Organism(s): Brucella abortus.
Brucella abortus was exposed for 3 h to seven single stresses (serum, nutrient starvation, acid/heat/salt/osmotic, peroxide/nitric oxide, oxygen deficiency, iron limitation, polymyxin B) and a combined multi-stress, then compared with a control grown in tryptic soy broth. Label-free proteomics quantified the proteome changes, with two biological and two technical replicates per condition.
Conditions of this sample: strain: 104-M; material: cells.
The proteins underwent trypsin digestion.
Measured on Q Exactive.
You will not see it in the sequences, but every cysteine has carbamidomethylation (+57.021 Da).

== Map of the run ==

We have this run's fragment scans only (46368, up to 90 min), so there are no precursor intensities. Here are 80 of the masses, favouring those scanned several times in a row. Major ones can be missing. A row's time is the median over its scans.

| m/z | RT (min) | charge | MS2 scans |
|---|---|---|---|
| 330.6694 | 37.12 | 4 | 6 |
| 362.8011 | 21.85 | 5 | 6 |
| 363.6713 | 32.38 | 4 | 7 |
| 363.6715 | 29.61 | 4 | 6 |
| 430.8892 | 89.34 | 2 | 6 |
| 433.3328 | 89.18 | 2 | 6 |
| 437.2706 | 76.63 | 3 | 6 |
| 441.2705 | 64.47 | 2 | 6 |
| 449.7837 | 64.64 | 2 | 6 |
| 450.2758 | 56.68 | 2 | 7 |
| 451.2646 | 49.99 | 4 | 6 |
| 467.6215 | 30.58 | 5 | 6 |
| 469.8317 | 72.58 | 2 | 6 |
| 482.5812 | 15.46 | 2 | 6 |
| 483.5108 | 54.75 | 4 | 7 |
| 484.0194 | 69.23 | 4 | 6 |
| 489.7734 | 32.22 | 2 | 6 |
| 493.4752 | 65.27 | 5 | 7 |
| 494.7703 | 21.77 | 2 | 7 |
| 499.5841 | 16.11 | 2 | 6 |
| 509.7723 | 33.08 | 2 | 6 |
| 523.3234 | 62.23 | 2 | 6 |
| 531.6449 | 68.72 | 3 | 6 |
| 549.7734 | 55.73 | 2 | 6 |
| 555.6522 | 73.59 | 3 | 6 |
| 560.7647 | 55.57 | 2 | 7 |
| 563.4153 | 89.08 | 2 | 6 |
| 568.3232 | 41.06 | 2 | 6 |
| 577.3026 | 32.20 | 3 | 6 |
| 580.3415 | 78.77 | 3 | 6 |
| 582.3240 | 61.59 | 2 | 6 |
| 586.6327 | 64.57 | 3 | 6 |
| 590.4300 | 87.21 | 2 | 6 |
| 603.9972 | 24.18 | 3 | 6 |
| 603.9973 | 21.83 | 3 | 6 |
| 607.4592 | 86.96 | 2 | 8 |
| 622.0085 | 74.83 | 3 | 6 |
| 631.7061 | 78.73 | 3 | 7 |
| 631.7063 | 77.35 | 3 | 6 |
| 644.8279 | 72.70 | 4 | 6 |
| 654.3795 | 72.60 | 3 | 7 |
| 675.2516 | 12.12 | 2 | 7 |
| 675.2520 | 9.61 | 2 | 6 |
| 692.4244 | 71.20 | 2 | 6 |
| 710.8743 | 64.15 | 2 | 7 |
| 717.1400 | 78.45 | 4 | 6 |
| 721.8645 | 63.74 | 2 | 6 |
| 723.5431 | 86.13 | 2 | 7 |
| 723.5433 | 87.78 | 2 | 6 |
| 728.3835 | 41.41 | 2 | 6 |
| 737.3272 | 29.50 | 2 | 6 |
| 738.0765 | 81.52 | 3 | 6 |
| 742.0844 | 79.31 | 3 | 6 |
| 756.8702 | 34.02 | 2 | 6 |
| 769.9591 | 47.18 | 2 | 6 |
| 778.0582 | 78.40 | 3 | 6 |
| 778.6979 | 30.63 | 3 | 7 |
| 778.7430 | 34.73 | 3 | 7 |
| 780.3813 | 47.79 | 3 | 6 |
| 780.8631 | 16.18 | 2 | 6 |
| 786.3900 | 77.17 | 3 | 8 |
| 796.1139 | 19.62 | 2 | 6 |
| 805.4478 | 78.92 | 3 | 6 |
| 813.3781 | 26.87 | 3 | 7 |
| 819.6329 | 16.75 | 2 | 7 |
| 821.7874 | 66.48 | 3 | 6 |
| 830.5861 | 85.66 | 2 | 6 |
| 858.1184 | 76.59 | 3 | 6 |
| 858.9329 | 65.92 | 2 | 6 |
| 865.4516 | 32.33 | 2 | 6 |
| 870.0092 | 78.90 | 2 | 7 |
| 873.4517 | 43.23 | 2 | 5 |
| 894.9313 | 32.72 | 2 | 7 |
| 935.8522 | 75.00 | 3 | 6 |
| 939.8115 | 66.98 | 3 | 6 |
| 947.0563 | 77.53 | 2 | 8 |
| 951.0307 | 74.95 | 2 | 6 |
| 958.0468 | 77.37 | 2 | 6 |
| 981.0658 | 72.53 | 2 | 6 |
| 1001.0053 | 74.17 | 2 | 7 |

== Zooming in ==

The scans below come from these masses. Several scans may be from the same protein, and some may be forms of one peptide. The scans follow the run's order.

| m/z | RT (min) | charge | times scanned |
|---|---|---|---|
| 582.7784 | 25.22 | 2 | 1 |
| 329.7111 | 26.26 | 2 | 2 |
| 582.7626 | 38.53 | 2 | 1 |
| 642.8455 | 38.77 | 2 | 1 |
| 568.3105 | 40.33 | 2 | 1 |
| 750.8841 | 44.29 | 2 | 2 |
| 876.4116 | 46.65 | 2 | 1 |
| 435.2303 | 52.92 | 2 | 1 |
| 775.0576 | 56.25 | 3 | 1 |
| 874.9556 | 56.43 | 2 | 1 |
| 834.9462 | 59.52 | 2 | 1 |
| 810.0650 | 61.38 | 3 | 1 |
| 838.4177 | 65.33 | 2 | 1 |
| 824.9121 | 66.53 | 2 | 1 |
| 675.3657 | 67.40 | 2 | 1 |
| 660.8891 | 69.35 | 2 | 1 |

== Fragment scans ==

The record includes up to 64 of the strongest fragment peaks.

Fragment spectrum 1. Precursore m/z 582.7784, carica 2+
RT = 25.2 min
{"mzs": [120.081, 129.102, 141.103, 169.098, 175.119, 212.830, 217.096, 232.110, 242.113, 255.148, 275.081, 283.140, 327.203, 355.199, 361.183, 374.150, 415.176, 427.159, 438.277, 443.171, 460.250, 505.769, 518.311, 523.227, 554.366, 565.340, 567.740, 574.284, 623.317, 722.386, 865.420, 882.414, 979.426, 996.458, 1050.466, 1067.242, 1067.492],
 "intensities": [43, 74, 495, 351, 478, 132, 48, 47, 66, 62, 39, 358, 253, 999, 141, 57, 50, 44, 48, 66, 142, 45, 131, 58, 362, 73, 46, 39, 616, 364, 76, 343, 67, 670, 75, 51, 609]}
Fragment assignments: 175.119 = y1, 361.183 = y3, 460.250 = y4, 623.317 = y5, 722.386 = y6, 882.414 = y7, 996.458 = y8, 1067.492 = y9, 169.098 = b2, 283.140 = b3, 443.171 = b4, 979.426 = y8-17, 1050.466 = y9-17, 141.103 = a2, 255.148 = a3, 415.176 = a4, 275.081 = int(NC), 374.150 = int(NCV)
Potential peptides:
1) PANCVYVADR, secure, 99%
From: Putative ABC transporter peptide-binding protein BruAb2_0792 (BruAb2_0792, Q577J8)

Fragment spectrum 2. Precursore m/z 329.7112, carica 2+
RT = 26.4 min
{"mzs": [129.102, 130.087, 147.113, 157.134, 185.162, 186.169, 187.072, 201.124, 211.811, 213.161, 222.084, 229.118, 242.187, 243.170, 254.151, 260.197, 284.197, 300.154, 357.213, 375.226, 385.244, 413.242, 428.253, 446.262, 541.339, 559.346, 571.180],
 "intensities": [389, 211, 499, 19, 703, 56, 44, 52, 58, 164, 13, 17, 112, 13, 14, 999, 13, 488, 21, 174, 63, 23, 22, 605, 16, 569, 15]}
Fragment assignments: no ion series assigned
Potential peptides: unknown

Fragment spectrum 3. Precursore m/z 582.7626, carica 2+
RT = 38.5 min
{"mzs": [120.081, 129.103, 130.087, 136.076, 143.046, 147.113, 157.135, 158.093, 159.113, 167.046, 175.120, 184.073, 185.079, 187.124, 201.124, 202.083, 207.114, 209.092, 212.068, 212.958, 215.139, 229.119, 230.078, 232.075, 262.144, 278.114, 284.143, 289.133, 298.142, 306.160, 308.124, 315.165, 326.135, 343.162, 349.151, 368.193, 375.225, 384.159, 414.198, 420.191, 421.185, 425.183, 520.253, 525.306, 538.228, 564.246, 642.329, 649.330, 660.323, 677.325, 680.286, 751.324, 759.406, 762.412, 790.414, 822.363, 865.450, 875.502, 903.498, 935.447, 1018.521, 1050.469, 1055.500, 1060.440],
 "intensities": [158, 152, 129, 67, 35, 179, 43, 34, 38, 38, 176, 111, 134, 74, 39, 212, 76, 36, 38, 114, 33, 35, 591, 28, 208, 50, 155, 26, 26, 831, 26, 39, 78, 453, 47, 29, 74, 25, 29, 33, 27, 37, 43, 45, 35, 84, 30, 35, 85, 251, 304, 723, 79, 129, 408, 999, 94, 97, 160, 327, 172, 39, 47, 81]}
Fragment assignments: 175.120 = y1, 306.160 = y2, 421.185 = y3, 520.253 = y4, 680.286 = y5, 751.324 = y6, 822.363 = y7, 935.447 = y8, 1050.469 = y9, 230.078 = b2, 343.162 = b3, 414.198 = b4, 158.093 = y1-17, 289.133 = y2-17, 212.068 = b2-18, 326.135 = b3-17, 202.083 = a2, 315.165 = a3, 201.124 = int(DL-28), 229.119 = int(DL), 232.075 = int(AC)
Potential peptides:
1) NDLAACVDMR, secure, 99%
From: DUF2195 domain-containing protein (BruAb2_0158, Q579T2)
Probable co-eluting peptide: DREYIIIDK [z=2] - 147.113 = y1, 375.225 = y3, 564.246 = b4, 677.325 = b5, 790.414 = b6, 903.498 = b7, 1018.521 = b8

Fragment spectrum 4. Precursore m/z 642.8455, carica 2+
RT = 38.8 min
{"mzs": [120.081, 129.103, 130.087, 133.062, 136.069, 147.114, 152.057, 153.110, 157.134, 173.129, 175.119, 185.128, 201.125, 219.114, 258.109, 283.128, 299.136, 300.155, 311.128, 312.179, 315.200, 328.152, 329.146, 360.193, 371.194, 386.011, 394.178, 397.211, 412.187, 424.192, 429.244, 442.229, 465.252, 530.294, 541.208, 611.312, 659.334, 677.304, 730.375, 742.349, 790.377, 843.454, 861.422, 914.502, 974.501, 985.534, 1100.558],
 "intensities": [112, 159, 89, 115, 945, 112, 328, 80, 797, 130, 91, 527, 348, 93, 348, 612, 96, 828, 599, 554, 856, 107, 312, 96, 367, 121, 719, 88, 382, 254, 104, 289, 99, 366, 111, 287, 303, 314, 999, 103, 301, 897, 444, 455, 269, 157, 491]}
Fragment assignments: 147.114 = y1, 315.200 = y3, 429.244 = y4, 530.294 = y5, 659.334 = y6, 730.375 = y7, 843.454 = y8, 914.502 = y9, 985.534 = y10, 1100.558 = y11, 185.128 = b2, 300.155 = b3, 371.194 = b4, 442.229 = b5, 129.103 = y1-18, 130.087 = y1-17, 201.125 = y2-17, 157.134 = a2, 258.109 = int(DAA)
Potential peptides:
1) ALDAALAETNPAK, secure, 99%
From: Putative ABC transporter peptide-binding protein BruAb2_0792 (BruAb2_0792, Q577J8)

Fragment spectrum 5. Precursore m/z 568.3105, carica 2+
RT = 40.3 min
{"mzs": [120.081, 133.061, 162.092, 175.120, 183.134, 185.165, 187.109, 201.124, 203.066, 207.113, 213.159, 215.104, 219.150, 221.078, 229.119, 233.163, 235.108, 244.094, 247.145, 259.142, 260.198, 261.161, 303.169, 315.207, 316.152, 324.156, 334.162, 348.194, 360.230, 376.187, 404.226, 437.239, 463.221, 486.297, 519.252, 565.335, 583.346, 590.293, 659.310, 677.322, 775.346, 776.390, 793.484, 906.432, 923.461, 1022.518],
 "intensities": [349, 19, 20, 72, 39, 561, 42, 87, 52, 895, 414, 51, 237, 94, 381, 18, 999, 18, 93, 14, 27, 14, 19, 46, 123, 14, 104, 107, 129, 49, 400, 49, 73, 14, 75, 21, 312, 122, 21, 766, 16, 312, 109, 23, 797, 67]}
Fragment assignments: 175.120 = y1, 404.226 = y4, 519.252 = y5, 590.293 = y6, 677.322 = y7, 776.390 = y8, 923.461 = y9, 1022.518 = y10, 213.159 = b2, 360.230 = b3, 259.142 = y2-17, 659.310 = y7-18, 906.432 = y9-17, 185.165 = a2, 187.109 = int(VS), 219.150 = int(VF-28), 244.094 = int(ADG), 247.145 = int(VF), 120.081 = F immonium
Potential peptides:
1) IVFVSADGATR, secure, 99%
From: Ferredoxin, 2Fe-2S (BruAb1_1031, Q57DA3)

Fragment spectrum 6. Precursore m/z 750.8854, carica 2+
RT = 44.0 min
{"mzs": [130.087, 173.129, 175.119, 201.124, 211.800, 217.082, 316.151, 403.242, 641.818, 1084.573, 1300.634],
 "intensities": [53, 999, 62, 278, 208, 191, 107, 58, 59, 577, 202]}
Fragment assignments: 1084.573 = y9, 1300.634 = y11, 201.124 = b2, 316.151 = b3, 130.087 = y1-17, 641.818 = y11-18(2+), 173.129 = a2, 217.082 = int(DT)
Potential peptides:
1) TVDTPTYNSIVYK, probable, 90%
From: Putative ABC transporter peptide-binding protein BruAb2_0792 (BruAb2_0792, Q577J8)

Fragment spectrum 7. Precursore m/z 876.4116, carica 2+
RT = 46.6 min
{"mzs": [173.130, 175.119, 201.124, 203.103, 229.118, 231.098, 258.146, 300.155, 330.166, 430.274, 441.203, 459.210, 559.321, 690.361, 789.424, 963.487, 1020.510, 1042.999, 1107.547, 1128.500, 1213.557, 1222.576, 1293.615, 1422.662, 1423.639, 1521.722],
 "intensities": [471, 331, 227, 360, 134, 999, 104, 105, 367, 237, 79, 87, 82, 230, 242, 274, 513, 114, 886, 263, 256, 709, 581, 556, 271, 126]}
Fragment assignments: 175.119 = y1, 430.274 = y4, 559.321 = y5, 690.361 = y6, 789.424 = y7, 963.487 = y9, 1020.510 = y10, 1107.547 = y11, 1222.576 = y12, 1293.615 = y13, 1422.662 = y14, 1521.722 = y15, 231.098 = b2, 330.166 = b3, 459.210 = b4, 441.203 = b4-18, 203.103 = a2, 201.124 = int(EV-28), 229.118 = int(EV), 300.155 = int(VEA)
Potential peptides:
1) TEVEADSGSSVMEAAIR, secure, 99%
From: Ferredoxin, 2Fe-2S (BruAb1_1031, Q57DA3)

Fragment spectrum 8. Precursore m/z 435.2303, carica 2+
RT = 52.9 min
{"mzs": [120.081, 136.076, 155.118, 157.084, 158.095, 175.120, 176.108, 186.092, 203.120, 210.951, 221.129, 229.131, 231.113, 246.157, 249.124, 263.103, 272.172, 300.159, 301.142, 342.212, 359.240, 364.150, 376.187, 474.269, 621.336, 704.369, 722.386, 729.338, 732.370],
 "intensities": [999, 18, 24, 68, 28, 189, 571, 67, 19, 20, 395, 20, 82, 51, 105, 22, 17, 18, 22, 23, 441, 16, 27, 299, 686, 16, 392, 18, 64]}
Fragment assignments: 175.120 = y1, 246.157 = y2, 359.240 = y3, 474.269 = y4, 621.336 = y5, 722.386 = y6, 249.124 = b2, 158.095 = y1-17, 229.131 = y2-17, 342.212 = y3-17, 704.369 = y6-18, 231.113 = b2-18, 221.129 = a2, 263.103 = int(FD), 300.159 = int(DLA), 364.150 = int(TFD), 376.187 = int(FDL), 120.081 = F immonium
Potential peptides:
1) FTFDLAR, secure, 99%
From: Putative ABC transporter peptide-binding protein BruAb2_0792 (BruAb2_0792, Q577J8)

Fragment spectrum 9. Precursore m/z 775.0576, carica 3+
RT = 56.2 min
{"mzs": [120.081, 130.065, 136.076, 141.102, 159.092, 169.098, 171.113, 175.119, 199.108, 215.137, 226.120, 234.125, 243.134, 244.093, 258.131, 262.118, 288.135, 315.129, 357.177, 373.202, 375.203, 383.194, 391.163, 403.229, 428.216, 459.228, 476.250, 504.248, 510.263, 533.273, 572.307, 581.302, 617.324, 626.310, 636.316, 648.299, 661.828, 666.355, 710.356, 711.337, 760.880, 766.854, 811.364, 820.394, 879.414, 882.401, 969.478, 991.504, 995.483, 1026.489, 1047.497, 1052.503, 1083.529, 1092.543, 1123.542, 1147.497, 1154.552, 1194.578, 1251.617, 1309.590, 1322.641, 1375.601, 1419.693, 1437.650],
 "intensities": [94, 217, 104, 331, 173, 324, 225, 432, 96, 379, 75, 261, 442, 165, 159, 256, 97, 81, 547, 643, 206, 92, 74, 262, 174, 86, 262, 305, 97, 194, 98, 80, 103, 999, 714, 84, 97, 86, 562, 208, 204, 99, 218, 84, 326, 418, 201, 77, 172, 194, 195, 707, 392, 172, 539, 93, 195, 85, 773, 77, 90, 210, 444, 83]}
Fragment assignments: 373.202 = y3, 510.263 = y4, 581.302 = y5, 969.478 = y8, 1026.489 = y9, 1083.529 = y10, 1154.552 = y11, 1251.617 = y12, 626.310 = y12(2+), 1322.641 = y13, 661.828 = y13(2+), 1419.693 = y14, 710.356 = y14(2+), 760.880 = y15(2+), 243.134 = b2, 357.177 = b3, 504.248 = b4, 617.324 = b5, 215.137 = a2, 476.250 = a4, 141.102 = int(PA-28), 169.098 = int(PA), 199.108 = int(TP), 226.120 = int(PAG), 234.125 = int(NF-28), 244.093 = int(EN), 262.118 = int(NF), 288.135 = int(WT), 375.203 = int(NFI), 391.163 = int(ENF), 120.081 = F immonium, 136.076 = Y immonium, 159.092 = W immonium
Potential peptides:
1) LENFIWTPAPAGGPYQAHPEK, secure, 99%
From: Putative ABC transporter peptide-binding protein BruAb2_0792 (BruAb2_0792, Q577J8)
Probable co-eluting peptide: LGADAAGLAYDAWEK [z=2] - 171.113 = b2, 428.216 = b5, 533.273 = y4, 648.299 = y5, 811.364 = y6, 882.401 = y7, 995.483 = y8, 1052.503 = y9, 1123.542 = y10, 1194.578 = y11

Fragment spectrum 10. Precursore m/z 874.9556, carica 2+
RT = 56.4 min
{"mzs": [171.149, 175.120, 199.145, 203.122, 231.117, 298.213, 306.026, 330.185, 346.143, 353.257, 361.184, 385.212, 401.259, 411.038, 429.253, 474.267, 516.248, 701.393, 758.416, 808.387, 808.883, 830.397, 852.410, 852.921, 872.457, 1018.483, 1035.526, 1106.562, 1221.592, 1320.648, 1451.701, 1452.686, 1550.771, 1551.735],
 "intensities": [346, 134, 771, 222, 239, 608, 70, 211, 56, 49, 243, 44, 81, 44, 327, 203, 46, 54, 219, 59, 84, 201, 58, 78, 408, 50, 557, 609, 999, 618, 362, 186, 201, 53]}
Fragment assignments: 175.120 = y1, 361.184 = y3, 474.267 = y4, 701.393 = y6, 758.416 = y7, 872.457 = y8, 1035.526 = y9, 1106.562 = y10, 1221.592 = y11, 1320.648 = y12, 1451.701 = y13, 1550.771 = y14, 199.145 = b2, 298.213 = b3, 429.253 = b4, 1018.483 = y9-17, 171.149 = a2, 401.259 = a4, 203.122 = int(VM-28), 231.117 = int(VM), 330.185 = int(VVM), 346.143 = int(MVD)
Potential peptides:
1) VVVMVDAYNGNIIGER, secure, 99%
From: PepSY domain-containing protein (BruAb2_0048, Q57A35)

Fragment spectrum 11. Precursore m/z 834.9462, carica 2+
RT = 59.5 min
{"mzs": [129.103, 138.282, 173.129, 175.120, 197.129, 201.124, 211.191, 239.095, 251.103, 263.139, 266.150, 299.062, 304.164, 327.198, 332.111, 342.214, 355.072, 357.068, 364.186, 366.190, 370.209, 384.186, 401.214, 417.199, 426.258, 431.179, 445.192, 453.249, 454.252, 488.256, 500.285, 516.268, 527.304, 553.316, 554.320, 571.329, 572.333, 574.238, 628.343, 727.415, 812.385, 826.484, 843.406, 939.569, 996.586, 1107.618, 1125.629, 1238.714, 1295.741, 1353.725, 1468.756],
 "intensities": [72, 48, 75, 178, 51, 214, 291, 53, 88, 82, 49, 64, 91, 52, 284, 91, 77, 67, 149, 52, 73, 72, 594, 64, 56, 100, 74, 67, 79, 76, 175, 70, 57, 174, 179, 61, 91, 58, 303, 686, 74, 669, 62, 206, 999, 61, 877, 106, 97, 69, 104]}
Fragment assignments: 175.120 = y1, 304.164 = y2, 401.214 = y3, 500.285 = y4, 628.343 = y5, 727.415 = y6, 826.484 = y7, 939.569 = y8, 996.586 = y9, 1125.629 = y10, 1238.714 = y11, 1353.725 = y12, 1468.756 = y13, 201.124 = b2, 431.179 = b4, 843.406 = b8, 384.186 = y3-17, 1107.618 = y10-18, 554.320 = y10-18(2+), 173.129 = a2, 197.129 = int(VP), 332.111 = int(TDD), 445.192 = int(TDDL)
Potential peptides:
1) VTDDLEGLVVQVPER, secure, 99%
From: Ferredoxin, 2Fe-2S (BruAb1_1031, Q57DA3)

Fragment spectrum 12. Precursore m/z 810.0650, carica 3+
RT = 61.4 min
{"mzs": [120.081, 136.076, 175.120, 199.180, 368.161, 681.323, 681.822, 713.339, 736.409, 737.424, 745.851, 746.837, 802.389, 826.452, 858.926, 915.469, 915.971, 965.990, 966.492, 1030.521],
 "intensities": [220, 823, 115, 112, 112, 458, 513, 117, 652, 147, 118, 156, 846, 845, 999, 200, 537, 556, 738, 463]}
Fragment assignments: no ion series assigned
Potential peptides: no reliable match

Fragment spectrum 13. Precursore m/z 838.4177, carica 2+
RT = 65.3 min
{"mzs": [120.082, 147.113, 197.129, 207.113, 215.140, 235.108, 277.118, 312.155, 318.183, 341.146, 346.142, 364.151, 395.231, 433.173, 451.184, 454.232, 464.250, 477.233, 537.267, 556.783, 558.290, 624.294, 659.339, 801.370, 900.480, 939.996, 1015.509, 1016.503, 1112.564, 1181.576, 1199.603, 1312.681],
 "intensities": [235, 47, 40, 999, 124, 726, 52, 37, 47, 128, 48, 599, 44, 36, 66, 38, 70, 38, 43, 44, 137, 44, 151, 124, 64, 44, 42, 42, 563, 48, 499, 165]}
Fragment assignments: 147.113 = y1, 395.231 = y3, 558.290 = y4, 659.339 = y5, 900.480 = y7, 1015.509 = y8, 1112.564 = y9, 556.783 = y9(2+), 1199.603 = y10, 1312.681 = y11, 235.108 = b2, 364.151 = b3, 477.233 = b4, 1181.576 = y10-18, 346.142 = b3-18, 207.113 = a2, 197.129 = int(LT-18), 215.140 = int(LT), 277.118 = int(FE), 341.146 = int(PDQ), 454.232 = int(PDQL), 120.082 = F immonium
Potential peptides:
1) SFEISPDQLTYTFK, secure, 99%
From: Putative ABC transporter peptide-binding protein BruAb2_0792 (BruAb2_0792, Q577J8)

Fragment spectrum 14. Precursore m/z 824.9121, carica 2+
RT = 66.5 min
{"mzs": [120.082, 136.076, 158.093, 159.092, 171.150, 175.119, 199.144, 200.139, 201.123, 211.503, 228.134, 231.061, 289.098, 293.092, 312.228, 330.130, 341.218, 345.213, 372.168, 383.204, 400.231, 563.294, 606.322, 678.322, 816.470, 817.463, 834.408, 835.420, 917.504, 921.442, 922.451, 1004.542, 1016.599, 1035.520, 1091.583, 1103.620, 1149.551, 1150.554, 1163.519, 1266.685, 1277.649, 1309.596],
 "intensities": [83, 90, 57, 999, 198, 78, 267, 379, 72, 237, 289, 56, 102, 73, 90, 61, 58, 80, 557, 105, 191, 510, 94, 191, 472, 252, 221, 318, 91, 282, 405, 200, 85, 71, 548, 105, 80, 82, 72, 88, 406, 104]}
Fragment assignments: 606.322 = y6, 816.470 = y8, 917.504 = y9, 1004.542 = y10, 1091.583 = y11, 1277.649 = y12, 372.168 = b3, 158.093 = a2, 120.082 = F immonium, 159.092 = W immonium
Potential peptides:
1) NAWWSSTPIGTGPFK, probable, 90%
From: Putative ABC transporter peptide-binding protein BruAb2_0792 (BruAb2_0792, Q577J8)
Probable co-eluting peptide: DDVQCQFVNLTDISGVDYPQR [z=3] - 175.119 = y1, 231.061 = b2, 330.130 = b3, 400.231 = y3, 563.294 = y4, 678.322 = y5, 834.408 = y7, 921.442 = y8, 1149.551 = y10

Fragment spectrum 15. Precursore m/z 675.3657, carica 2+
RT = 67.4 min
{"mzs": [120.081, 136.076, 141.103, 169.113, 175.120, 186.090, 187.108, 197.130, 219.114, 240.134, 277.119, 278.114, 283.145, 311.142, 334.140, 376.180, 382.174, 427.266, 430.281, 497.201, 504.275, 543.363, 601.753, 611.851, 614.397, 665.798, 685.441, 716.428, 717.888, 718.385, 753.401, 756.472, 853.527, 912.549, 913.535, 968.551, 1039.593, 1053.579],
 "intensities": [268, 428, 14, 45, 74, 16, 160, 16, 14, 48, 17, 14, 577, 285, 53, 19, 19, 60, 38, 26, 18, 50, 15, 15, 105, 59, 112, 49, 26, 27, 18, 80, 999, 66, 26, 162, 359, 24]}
Fragment assignments: 175.120 = y1, 430.281 = y4, 543.363 = y5, 614.397 = y6, 685.441 = y7, 756.472 = y8, 853.527 = y9, 427.266 = y9(2+), 968.551 = y10, 1039.593 = y11, 311.142 = b2, 382.174 = b3, 497.201 = b4, 283.145 = a2, 219.114 = int(FA), 240.134 = int(PAA), 334.140 = int(FAD), 120.081 = F immonium, 136.076 = Y immonium
Potential peptides:
1) YFADPAAAIAALR, secure, 99%
From: Putative ABC transporter peptide-binding protein BruAb2_0792 (BruAb2_0792, Q577J8)

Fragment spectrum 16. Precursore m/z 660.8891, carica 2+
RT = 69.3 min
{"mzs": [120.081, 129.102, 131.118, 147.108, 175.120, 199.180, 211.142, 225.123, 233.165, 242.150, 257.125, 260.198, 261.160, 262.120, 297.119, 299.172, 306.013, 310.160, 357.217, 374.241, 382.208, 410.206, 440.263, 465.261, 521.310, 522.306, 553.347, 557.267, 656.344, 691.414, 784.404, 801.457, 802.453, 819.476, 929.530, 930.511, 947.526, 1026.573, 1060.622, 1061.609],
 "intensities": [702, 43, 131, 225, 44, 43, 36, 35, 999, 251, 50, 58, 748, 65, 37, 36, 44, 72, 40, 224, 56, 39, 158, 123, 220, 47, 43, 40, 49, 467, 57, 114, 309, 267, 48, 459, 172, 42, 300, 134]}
Fragment assignments: 260.198 = y2, 521.310 = y4, 691.414 = y6, 819.476 = y7, 1060.622 = y9, 261.160 = b2, 374.241 = b3, 947.526 = b8, 129.102 = y1-18, 357.217 = y3-17, 802.453 = y7-17, 522.306 = y9-17(2+), 929.530 = b8-18, 930.511 = b8-17, 233.165 = a2, 242.150 = int(LQ), 257.125 = int(QQ), 262.120 = int(FN), 299.172 = int(QGL), 120.081 = F immonium
Potential peptides:
1) LFLQQGLFNLK, secure, 99%
From: DUF2195 domain-containing protein (BruAb2_0158, Q579T2)

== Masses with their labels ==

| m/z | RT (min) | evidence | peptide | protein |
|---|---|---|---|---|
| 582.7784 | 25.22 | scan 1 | PANCVYVADR | BruAb2_0792 |
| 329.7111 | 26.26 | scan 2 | unlabelled | - |
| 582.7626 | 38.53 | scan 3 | NDLAACVDMR | DUF2195 domain-containing protein (Q579T2) |
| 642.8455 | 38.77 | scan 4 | ALDAALAETNPAK | BruAb2_0792 |
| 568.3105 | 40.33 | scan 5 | IVFVSADGATR | Ferredoxin, 2Fe-2S (Q57DA3) |
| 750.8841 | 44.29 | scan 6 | TVDTPTYNSIVYK | BruAb2_0792 |
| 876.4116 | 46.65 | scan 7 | TEVEADSGSSVMEAAIR | Ferredoxin, 2Fe-2S (Q57DA3) |
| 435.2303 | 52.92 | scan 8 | FTFDLAR | BruAb2_0792 |
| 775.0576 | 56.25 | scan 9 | LENFIWTPAPAGGPYQAHPEK | BruAb2_0792 |
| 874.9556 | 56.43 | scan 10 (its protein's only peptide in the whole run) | VVVMVDAYNGNIIGER | PepSY domain-containing protein (Q57A35) (rests on one peptide) |
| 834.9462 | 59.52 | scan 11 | VTDDLEGLVVQVPER | Ferredoxin, 2Fe-2S (Q57DA3) |
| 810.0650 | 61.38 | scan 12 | unlabelled | - |
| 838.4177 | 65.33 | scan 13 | SFEISPDQLTYTFK | BruAb2_0792 |
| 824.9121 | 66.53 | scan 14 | NAWWSSTPIGTGPFK | BruAb2_0792 |
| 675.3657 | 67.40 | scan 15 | YFADPAAAIAALR | BruAb2_0792 |
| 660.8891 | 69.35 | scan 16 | LFLQQGLFNLK | DUF2195 domain-containing protein (Q579T2) |

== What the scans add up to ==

- Scans 1, 4, 6, 8, 9, 13, 14 and 15: 8 peptides of Putative ABC transporter peptide-binding protein BruAb2_0792 (BruAb2_0792, Q577J8). These scans cover residues 84-97, 116-122, 185-199, 231-243, 317-326, 393-405, 456-468 and 502-522 of its 527 residues.
- Scans 3 and 16: 2 peptides of DUF2195 domain-containing protein (BruAb2_0158, Q579T2). These scans cover residues 38-47 and 97-107 of its 138 residues.
- Scans 5, 7 and 11: 3 peptides of Ferredoxin, 2Fe-2S (BruAb1_1031, Q57DA3). These scans cover residues 4-31 and 91-105 of its 107 residues.